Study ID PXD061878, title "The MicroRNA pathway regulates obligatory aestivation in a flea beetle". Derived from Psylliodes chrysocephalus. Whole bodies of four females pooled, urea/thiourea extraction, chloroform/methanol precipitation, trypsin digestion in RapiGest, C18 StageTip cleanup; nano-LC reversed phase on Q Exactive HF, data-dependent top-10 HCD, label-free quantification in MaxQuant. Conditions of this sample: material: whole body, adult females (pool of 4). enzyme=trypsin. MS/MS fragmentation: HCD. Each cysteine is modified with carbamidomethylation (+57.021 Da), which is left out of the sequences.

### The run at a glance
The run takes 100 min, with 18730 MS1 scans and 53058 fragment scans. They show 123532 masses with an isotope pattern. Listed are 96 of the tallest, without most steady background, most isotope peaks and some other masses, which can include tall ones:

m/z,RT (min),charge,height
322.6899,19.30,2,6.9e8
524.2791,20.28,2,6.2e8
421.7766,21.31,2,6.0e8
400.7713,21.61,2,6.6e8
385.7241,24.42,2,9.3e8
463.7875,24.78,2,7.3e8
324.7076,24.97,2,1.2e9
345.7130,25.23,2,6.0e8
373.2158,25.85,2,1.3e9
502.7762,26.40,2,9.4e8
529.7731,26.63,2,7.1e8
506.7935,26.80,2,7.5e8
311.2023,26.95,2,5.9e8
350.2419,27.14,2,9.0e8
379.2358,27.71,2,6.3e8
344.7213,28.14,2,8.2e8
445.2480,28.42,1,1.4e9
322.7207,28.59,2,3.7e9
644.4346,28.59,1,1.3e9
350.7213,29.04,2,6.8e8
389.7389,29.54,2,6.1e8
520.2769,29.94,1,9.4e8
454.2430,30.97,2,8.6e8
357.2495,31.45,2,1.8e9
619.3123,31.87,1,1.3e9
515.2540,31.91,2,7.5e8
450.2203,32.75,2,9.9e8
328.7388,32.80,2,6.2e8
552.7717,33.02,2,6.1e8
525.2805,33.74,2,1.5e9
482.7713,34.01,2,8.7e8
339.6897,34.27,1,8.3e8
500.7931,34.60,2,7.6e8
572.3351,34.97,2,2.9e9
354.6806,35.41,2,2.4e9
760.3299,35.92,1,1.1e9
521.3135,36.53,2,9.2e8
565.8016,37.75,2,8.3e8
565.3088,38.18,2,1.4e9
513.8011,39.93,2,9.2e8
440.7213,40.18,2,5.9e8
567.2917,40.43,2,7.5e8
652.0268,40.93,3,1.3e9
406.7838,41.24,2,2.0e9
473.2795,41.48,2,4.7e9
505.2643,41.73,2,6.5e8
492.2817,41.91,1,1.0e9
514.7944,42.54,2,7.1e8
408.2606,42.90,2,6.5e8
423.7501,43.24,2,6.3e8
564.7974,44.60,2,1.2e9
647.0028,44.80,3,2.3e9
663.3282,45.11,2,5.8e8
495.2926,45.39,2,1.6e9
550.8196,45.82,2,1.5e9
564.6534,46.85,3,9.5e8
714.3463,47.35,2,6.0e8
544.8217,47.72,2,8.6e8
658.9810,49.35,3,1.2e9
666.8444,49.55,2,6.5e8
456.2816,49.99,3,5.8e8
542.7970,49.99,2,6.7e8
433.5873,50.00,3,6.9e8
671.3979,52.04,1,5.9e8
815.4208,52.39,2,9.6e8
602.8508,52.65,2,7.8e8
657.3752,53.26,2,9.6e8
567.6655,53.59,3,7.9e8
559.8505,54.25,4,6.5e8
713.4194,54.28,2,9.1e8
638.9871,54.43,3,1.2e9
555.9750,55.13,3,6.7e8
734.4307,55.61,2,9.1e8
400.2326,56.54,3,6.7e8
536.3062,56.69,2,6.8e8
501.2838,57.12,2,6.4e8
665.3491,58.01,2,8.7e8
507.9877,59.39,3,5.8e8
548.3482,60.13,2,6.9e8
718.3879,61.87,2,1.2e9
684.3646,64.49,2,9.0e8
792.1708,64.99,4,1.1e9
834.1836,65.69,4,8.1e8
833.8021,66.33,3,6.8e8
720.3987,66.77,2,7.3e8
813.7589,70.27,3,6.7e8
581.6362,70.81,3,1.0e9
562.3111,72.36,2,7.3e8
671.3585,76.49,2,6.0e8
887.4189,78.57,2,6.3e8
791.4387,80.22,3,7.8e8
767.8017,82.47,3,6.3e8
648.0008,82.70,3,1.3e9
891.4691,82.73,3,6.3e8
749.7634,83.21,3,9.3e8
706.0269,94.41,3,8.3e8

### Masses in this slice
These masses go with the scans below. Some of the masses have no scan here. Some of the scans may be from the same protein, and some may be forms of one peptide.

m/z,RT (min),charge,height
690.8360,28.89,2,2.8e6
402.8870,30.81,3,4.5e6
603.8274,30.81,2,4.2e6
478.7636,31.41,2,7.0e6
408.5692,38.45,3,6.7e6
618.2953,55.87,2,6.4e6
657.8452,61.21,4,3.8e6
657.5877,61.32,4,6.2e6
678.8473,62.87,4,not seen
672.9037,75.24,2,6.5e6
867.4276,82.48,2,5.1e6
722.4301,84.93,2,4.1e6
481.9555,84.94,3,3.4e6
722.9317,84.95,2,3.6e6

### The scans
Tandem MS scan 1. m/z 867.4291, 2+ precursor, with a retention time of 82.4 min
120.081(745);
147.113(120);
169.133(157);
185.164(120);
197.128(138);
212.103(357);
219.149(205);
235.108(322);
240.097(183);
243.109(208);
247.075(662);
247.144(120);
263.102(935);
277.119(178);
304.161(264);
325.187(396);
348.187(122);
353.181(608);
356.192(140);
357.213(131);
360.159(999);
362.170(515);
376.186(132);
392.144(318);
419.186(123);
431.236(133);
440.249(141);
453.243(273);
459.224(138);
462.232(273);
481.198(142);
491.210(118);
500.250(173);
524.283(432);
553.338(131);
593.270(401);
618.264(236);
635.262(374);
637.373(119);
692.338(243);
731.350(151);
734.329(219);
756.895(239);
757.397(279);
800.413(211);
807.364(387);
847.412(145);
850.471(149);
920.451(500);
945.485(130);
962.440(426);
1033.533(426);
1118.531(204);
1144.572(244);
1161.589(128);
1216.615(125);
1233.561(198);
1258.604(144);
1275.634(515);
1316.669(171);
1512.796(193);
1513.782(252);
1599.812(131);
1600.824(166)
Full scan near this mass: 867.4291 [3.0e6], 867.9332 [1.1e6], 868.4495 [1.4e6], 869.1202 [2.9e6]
Best candidate: MDLVNQLLDVMNNSK, probability 0.99
Protein: Proteasome-associated protein ECM29 homolog (PSYICH_LOCUS12830, A0A9P0D5U3)
Matched peaks:
y1	147.11
b2	247.08
y3	348.19
int. NQL	356.19
b3	360.16
b4	459.22
y4	462.23
y5	593.27
y6	692.34
y7	807.36
y8	920.45
y9	1033.53
y10-NH3	1144.57
y10	1161.59
y11-NH3	1258.60
y11	1275.63

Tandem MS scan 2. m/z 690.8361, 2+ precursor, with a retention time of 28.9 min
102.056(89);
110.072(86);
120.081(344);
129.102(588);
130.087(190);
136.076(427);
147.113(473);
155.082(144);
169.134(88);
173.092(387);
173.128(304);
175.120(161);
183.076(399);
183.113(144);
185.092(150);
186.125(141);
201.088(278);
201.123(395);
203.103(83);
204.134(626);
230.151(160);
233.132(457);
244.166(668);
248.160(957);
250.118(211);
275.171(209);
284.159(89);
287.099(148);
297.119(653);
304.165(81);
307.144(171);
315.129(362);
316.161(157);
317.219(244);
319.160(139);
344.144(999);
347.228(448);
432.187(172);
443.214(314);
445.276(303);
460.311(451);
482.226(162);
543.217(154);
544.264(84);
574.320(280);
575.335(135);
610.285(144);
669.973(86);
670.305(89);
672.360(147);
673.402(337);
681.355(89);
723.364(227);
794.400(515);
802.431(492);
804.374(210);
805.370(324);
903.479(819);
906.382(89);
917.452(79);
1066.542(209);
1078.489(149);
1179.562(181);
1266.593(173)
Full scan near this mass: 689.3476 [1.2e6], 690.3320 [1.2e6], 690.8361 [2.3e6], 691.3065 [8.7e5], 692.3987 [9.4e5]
Best candidate: EANYTEVEQIGK, probability 0.99
Protein: Rhodanese domain-containing protein (PSYICH_LOCUS12468, A0A9P0D5L8)
Matched peaks:
a1	102.06
y1-H2O	129.10
y1-NH3	130.09
Imm-Y	136.08
y1	147.11
a2	173.09
b2-H2O	183.08
y2-H2O	186.13
b2	201.09
y2	204.13
b3-H2O	297.12
b3	315.13
y3	317.22
y4	445.28
y5	574.32
y7	802.43
y8	903.48
y9	1066.54

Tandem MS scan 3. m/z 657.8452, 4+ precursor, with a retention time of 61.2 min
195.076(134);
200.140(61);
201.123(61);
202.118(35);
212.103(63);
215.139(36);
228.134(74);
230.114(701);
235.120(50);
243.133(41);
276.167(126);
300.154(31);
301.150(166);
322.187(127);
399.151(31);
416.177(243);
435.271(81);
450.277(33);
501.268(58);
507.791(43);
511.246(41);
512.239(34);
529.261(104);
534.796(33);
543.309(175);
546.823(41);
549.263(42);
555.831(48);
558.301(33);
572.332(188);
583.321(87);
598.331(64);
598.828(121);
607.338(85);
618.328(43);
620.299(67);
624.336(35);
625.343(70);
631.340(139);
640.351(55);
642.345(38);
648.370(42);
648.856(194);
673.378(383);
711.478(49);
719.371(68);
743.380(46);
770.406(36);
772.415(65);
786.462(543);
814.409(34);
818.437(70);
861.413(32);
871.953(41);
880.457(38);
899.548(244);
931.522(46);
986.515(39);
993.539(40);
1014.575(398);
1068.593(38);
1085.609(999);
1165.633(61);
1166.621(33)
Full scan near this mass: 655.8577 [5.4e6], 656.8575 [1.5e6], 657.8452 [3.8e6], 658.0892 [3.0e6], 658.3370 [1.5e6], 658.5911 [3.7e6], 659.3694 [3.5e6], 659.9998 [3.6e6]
Best candidate: FLAHGVFTSEEMLPHLVVAASDTR selected as M+1, probability 0.90
Protein: Proteasome-associated protein ECM29 homolog (PSYICH_LOCUS12830, A0A9P0D5U3)
Matched peaks:
y2	276.17
y10²⁺	534.80
y5	549.26
y11²⁺	583.32
b6-H2O	607.34
y6	620.30
b6	625.34
y7	719.37
b7	772.42
y8	818.44
y9	931.52
y11	1165.63

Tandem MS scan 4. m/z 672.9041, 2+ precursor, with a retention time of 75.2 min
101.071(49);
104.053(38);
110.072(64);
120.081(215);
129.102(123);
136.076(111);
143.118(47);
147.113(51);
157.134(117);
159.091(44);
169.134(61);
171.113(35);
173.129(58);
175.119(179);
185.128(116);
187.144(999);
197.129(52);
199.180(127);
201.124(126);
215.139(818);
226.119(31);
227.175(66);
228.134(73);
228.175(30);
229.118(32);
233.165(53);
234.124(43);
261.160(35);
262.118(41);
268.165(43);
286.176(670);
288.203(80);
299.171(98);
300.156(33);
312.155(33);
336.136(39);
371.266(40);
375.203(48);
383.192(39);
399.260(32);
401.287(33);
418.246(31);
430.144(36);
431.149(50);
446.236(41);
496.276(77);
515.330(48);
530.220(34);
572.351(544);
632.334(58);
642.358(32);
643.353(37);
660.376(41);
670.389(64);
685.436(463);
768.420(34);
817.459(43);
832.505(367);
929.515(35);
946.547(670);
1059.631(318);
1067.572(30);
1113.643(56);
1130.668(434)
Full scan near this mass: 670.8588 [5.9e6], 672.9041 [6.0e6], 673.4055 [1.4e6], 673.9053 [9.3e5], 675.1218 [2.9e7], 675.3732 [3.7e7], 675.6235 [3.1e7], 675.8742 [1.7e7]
Best candidate: TLALNFIGNIIR, probability 0.99
Protein: Proteasome-associated protein ECM29 homolog (PSYICH_LOCUS12830, A0A9P0D5U3)
Matched peaks:
Imm-F	120.08
int. IG-CO	143.12
int. LA-CO	157.13
int. IG	171.11
y1	175.12
int. LA	185.13
a2	187.14
b2-H2O	197.13
int. II-CO	199.18
b2	215.14
int. II	227.18
int. LN	228.13
int. FI-CO	233.17
int. NF-CO	234.12
int. FI	261.16
int. NF	262.12
b3-H2O	268.17
b3	286.18
y2	288.20
int. ALN	299.17
a4	371.27
int. LNF	375.20
b4	399.26
y3	401.29
int. ALNF	446.24
b5-NH3	496.28
y4	515.33
y5	572.35
b6-H2O	642.36
b6	660.38
y6	685.44
y7	832.51
y8-NH3	929.52
y8	946.55
y9	1059.63
y10-NH3	1113.64
y10	1130.67

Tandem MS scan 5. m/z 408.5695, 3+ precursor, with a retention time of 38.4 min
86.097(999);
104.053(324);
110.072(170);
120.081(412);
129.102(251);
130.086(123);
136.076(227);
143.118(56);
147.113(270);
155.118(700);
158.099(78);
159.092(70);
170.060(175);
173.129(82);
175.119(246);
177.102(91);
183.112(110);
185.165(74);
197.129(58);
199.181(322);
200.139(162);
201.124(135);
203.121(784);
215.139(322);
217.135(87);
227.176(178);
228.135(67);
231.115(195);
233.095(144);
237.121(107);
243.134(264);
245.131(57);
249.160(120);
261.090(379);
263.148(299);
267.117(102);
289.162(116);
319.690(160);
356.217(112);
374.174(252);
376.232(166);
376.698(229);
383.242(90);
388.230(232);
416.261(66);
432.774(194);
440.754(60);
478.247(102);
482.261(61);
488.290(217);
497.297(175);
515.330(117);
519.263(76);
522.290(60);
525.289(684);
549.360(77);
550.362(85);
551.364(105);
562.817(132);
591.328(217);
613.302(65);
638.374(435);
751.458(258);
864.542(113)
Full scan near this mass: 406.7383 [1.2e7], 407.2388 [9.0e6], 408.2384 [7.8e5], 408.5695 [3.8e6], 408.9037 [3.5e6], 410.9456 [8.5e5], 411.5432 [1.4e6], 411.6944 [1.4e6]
Best candidate: VMELLIHVNR, probability 0.99
Protein: Proteasome-associated protein ECM29 homolog (PSYICH_LOCUS12830, A0A9P0D5U3)
Matched peaks:
Imm-L/I	86.10
Imm-M	104.05
Imm-H	110.07
y1	175.12
int. LL-CO	199.18
a2	203.12
int. EL-CO	215.14
int. LL	227.18
b2	231.12
int. ME-CO	233.10
int. EL	243.13
int. ME	261.09
y4²⁺	263.15
y2	289.16
y5²⁺	319.69
int. ELL	356.22
int. MEL	374.17
y6²⁺	376.23
y3	388.23
y7²⁺	432.77
y8-H2O²⁺	488.29
y8²⁺	497.30
y4	525.29
y9²⁺	562.82
y5	638.37
y6	751.46
y7	864.54

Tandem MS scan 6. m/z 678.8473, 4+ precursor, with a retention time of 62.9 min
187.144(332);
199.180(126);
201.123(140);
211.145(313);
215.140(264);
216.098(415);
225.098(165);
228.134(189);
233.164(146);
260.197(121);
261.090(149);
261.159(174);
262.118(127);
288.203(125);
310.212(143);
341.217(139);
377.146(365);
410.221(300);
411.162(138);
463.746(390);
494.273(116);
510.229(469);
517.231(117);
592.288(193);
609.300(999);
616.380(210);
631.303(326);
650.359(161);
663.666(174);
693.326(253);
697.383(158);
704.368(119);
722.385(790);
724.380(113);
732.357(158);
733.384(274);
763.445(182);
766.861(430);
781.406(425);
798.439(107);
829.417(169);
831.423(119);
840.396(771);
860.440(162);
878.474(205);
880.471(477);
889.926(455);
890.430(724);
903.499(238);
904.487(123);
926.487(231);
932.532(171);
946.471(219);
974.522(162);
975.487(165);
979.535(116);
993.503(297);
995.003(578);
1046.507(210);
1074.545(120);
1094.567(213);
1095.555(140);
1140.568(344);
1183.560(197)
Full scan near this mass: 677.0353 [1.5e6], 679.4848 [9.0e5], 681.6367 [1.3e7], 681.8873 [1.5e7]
Best candidate: SHADVVLPLVFFAMHADKTPETER selected as M+2, probability 0.99
Protein: Proteasome-associated protein ECM29 homolog (PSYICH_LOCUS12830, A0A9P0D5U3)
Matched peaks:
int. LP	211.15
b2	225.10
int. VLP	310.21
b8²⁺	410.22
b4	411.16
b5	510.23
y4-NH3	517.23
y10²⁺	592.29
b6	609.30
y5	631.30
y17³⁺	663.67
y12²⁺	693.33
b7-H2O	704.37
b7	722.39
y6	732.36
y13²⁺	766.86
y22³⁺	829.42
y14²⁺	840.40
y7	860.44
y15²⁺	889.93
y15²⁺ 13C	890.43
b9	932.53
y16²⁺	946.47
y8	975.49
y17²⁺	995.00
y9	1046.51
y10	1183.56

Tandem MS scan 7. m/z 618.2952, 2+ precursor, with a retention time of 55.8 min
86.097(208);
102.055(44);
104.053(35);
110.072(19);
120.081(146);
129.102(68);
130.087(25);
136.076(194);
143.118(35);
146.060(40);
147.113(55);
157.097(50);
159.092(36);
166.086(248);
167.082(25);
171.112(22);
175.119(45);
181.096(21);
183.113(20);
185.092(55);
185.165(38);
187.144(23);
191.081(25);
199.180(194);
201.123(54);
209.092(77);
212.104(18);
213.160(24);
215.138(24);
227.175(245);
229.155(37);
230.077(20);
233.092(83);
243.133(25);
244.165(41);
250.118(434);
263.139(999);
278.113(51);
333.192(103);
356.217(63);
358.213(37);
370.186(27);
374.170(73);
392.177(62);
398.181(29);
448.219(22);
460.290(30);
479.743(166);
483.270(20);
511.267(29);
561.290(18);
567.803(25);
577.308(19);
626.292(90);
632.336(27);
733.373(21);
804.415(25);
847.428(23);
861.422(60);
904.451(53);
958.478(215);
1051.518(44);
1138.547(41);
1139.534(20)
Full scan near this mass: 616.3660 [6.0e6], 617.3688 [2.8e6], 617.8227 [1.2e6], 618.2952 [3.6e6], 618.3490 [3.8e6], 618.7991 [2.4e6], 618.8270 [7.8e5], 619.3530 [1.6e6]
Best candidate: NYPGGWLDWK, probability 0.99
Protein: Rhodanese domain-containing protein (PSYICH_LOCUS12468, A0A9P0D5L8)
Matched peaks:
Imm-L/I	86.10
y1-H2O	129.10
y1-NH3	130.09
Imm-Y	136.08
y1	147.11
Imm-W	159.09
int. PGG	212.10
a2	250.12
b2	278.11
y2	333.19
int. PGGW	398.18
y3	448.22
y8²⁺	479.74
int. PGGWL	511.27
int. PGGWLD	626.29
y7	861.42
y8	958.48

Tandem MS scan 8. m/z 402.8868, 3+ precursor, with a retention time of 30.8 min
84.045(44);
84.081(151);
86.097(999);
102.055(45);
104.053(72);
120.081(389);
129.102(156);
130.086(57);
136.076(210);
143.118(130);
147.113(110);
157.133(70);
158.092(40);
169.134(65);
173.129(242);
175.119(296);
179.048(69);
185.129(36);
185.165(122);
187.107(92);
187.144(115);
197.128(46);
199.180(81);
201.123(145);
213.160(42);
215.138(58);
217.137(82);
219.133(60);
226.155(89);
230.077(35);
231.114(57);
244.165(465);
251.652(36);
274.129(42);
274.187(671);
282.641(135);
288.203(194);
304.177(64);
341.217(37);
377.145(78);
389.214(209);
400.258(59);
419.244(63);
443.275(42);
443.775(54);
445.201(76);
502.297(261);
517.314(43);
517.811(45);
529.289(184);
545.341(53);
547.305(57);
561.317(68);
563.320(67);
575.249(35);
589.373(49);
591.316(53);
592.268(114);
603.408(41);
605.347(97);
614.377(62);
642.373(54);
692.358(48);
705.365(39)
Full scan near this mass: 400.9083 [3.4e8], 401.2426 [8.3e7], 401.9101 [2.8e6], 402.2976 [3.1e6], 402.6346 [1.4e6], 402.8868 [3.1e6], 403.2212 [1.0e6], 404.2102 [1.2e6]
Best candidate: SKNDFIIDVR, probability 0.99
Protein: Rhodanese domain-containing protein (PSYICH_LOCUS12468, A0A9P0D5L8)
Matched peaks:
Imm-K-NH3	84.08
Imm-L/I	86.10
Imm-F	120.08
y1-NH3	158.09
y1	175.12
int. ND	230.08
y4²⁺	251.65
y2	274.19
int. NDF	377.15
y3	389.21
b4	445.20
y4	502.30
b5-NH3	575.25
b5	592.27

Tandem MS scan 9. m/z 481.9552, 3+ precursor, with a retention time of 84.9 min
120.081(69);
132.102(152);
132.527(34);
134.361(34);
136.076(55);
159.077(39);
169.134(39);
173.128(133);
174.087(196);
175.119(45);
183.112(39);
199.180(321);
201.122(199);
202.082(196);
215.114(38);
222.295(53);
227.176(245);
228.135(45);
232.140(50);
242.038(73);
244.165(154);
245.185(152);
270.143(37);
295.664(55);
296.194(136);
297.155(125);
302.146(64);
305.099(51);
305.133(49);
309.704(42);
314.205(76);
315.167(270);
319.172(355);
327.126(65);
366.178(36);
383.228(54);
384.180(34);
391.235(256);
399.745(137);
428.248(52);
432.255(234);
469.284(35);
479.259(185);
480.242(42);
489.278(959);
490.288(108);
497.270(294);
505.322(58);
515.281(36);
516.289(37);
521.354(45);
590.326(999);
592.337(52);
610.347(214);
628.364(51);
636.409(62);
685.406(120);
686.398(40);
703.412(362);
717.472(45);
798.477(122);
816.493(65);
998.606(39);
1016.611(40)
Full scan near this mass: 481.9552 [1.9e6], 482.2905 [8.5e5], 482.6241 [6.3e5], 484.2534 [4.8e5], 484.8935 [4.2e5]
Best candidate: NSLISILLTGLSGR, probability 0.99
Protein: Proteasome-associated protein ECM29 homolog (PSYICH_LOCUS12830, A0A9P0D5U3)
Matched peaks:
int. TG	159.08
int. SL-CO	173.13
a2	174.09
y1	175.12
int. SL-H2O	183.11
int. LI-CO	199.18
int. SL	201.12
b2	202.08
y2-NH3	215.11
int. LI	227.18
y2	232.14
y6²⁺	295.66
int. SLI-H2O	296.19
b3-H2O	297.16
y3-NH3	302.15
int. SLI	314.21
b3	315.17
y3	319.17
y8-H2O²⁺	399.75
b4	428.25
y4	432.26
y5	489.28
b5-H2O	497.27
b5	515.28
y6	590.33
b6	628.36
y7	703.41
y8-H2O	798.48
y8	816.49
y10-H2O	998.61
y10	1016.61

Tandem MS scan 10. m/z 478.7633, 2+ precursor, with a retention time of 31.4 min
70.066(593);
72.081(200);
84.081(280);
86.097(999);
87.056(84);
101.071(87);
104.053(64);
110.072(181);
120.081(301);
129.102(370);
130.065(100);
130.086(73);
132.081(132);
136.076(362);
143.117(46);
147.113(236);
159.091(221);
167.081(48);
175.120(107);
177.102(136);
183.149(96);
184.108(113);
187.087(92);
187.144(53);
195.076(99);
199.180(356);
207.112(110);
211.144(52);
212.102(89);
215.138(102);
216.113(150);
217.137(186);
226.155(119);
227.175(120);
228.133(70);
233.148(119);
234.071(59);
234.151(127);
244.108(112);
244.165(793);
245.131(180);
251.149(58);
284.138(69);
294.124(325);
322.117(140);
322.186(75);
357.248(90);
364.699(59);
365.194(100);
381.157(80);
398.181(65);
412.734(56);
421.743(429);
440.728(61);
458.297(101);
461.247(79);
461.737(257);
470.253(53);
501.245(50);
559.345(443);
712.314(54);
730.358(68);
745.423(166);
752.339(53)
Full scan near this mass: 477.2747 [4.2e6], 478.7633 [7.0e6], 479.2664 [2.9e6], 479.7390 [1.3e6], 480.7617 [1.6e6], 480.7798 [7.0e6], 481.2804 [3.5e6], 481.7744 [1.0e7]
Best candidate: NPWTTLPK, probability 0.99
Protein: Proteasome-associated protein ECM29 homolog (PSYICH_LOCUS12830, A0A9P0D5U3)
Matched peaks:
Imm-P	70.07
Imm-K-NH3	84.08
Imm-L/I	86.10
a1	87.06
y1-H2O	129.10
y1-NH3	130.09
y1	147.11
Imm-W	159.09
int. LP-CO	183.15
a2	184.11
int. TL-CO	187.14
b2-NH3	195.08
int. LP	211.14
b2	212.10
int. TL	215.14
y2-H2O	226.16
y2	244.17
int. PW	284.14
y3	357.25
y6-NH3²⁺	364.70
b3-NH3	381.16
b3	398.18
y7-H2O²⁺	412.73
y7²⁺	421.74
y4	458.30
p-NH3²⁺	470.25
y5	559.35
y6	745.42

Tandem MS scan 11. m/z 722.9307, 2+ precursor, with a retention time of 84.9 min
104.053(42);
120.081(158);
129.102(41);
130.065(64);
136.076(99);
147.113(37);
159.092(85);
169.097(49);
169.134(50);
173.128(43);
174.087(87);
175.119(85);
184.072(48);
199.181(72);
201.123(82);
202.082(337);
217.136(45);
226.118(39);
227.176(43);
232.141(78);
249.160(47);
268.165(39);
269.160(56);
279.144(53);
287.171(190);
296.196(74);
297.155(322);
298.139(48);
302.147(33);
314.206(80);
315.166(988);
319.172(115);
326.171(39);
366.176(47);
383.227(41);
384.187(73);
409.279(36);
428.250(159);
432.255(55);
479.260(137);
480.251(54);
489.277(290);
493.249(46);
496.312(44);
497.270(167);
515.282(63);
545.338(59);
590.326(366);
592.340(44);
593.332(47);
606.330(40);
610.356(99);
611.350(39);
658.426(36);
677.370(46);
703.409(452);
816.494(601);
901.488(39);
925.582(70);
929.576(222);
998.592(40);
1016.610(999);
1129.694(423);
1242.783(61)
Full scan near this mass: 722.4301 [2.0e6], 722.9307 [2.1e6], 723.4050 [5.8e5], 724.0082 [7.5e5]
Best candidate: NSLISILLTGLSGR selected as M+1, probability 0.99
Protein: Proteasome-associated protein ECM29 homolog (PSYICH_LOCUS12830, A0A9P0D5U3)
Matched peaks:
int. SL-CO	173.13
a2	174.09
y1	175.12
b2-H2O	184.07
int. LI-CO	199.18
int. SL	201.12
b2	202.08
int. LI	227.18
y2	232.14
a3	287.17
int. SLI-H2O	296.20
b3-H2O	297.16
b3-NH3	298.14
y3-NH3	302.15
int. SLI	314.21
b3	315.17
y3	319.17
b4	428.25
y4	432.26
y5	489.28
b5-H2O	497.27
b5	515.28
y6	590.33
b6-H2O	610.36
y7	703.41
y8	816.49
y9	929.58
y10-H2O	998.59
y10	1016.61
y11	1129.69
y12	1242.78

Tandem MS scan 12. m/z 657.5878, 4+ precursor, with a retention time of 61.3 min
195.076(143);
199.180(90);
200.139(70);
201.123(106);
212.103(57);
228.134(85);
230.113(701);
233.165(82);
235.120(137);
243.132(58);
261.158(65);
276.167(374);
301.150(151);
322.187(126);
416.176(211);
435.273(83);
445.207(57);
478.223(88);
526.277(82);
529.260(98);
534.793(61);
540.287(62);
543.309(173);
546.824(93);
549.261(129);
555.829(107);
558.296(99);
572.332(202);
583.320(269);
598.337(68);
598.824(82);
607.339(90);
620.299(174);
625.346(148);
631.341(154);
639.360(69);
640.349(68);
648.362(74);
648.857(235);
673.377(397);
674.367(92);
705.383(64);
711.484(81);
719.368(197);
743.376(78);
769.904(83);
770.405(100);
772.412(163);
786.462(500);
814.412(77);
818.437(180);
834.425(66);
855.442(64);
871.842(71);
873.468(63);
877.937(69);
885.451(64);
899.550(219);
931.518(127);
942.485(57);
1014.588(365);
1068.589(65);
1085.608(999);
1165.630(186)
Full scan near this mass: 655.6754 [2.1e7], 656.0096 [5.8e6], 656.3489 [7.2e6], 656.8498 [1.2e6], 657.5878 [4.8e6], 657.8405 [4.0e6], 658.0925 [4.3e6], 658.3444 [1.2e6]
Best candidate: FLAHGVFTSEEMLPHLVVAASDTR, probability 0.99
Protein: Proteasome-associated protein ECM29 homolog (PSYICH_LOCUS12830, A0A9P0D5U3)
Matched peaks:
int. AAS-H2O	212.10
int. AAS	230.11
a2	233.17
b2	261.16
y2	276.17
int. LAH	322.19
y4	478.22
b5	526.28
y10²⁺	534.79
y5	549.26
y11²⁺	583.32
b6-H2O	607.34
y6	620.30
b6	625.35
y13²⁺	705.38
y7	719.37
y14²⁺	769.90
y14²⁺ 13C	770.41
b7	772.41
y8	818.44
y15²⁺	834.43
b8	873.47
y16²⁺	877.94
y9	931.52
b9-H2O	942.49
y10	1068.59
y11	1165.63

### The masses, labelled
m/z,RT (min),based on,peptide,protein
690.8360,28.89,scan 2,EANYTEVEQIGK,Rhodanese domain-containing protein (A0A9P0D5L8)
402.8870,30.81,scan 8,SKNDFIIDVR,Rhodanese domain-containing protein (A0A9P0D5L8)
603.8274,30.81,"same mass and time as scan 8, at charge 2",SKNDFIIDVR,Rhodanese domain-containing protein (A0A9P0D5L8)
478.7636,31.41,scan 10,NPWTTLPK,Proteasome-associated protein ECM29 homolog (A0A9P0D5U3)
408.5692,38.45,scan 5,VMELLIHVNR,Proteasome-associated protein ECM29 homolog (A0A9P0D5U3)
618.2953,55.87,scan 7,NYPGGWLDWK,Rhodanese domain-containing protein (A0A9P0D5L8)
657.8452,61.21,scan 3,FLAHGVFTSEEMLPHLVVAASDTR selected as M+1,Proteasome-associated protein ECM29 homolog (A0A9P0D5U3)
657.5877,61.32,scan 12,FLAHGVFTSEEMLPHLVVAASDTR,Proteasome-associated protein ECM29 homolog (A0A9P0D5U3)
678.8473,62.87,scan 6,SHADVVLPLVFFAMHADKTPETER selected as M+2,Proteasome-associated protein ECM29 homolog (A0A9P0D5U3)
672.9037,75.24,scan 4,TLALNFIGNIIR,Proteasome-associated protein ECM29 homolog (A0A9P0D5U3)
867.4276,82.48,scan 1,MDLVNQLLDVMNNSK,Proteasome-associated protein ECM29 homolog (A0A9P0D5U3)
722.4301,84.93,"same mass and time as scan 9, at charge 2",NSLISILLTGLSGR,Proteasome-associated protein ECM29 homolog (A0A9P0D5U3)
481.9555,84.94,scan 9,NSLISILLTGLSGR,Proteasome-associated protein ECM29 homolog (A0A9P0D5U3)
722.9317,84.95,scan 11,NSLISILLTGLSGR selected as M+1,Proteasome-associated protein ECM29 homolog (A0A9P0D5U3)

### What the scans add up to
- Scans 1, 3, 4, 5, 6, 9, 10, 11 and 12: 7 peptides of Proteasome-associated protein ECM29 homolog (PSYICH_LOCUS12830, A0A9P0D5U3). These scans cover residues 51-60, 231-254, 348-359, 819-833, 899-906, 1460-1483 and 1550-1563 of its 1813 residues.
- Scans 2, 7 and 8: 3 peptides of Rhodanese domain-containing protein (PSYICH_LOCUS12468, A0A9P0D5L8). These scans cover residues 55-66, 69-78 and 154-163 of its 170 residues.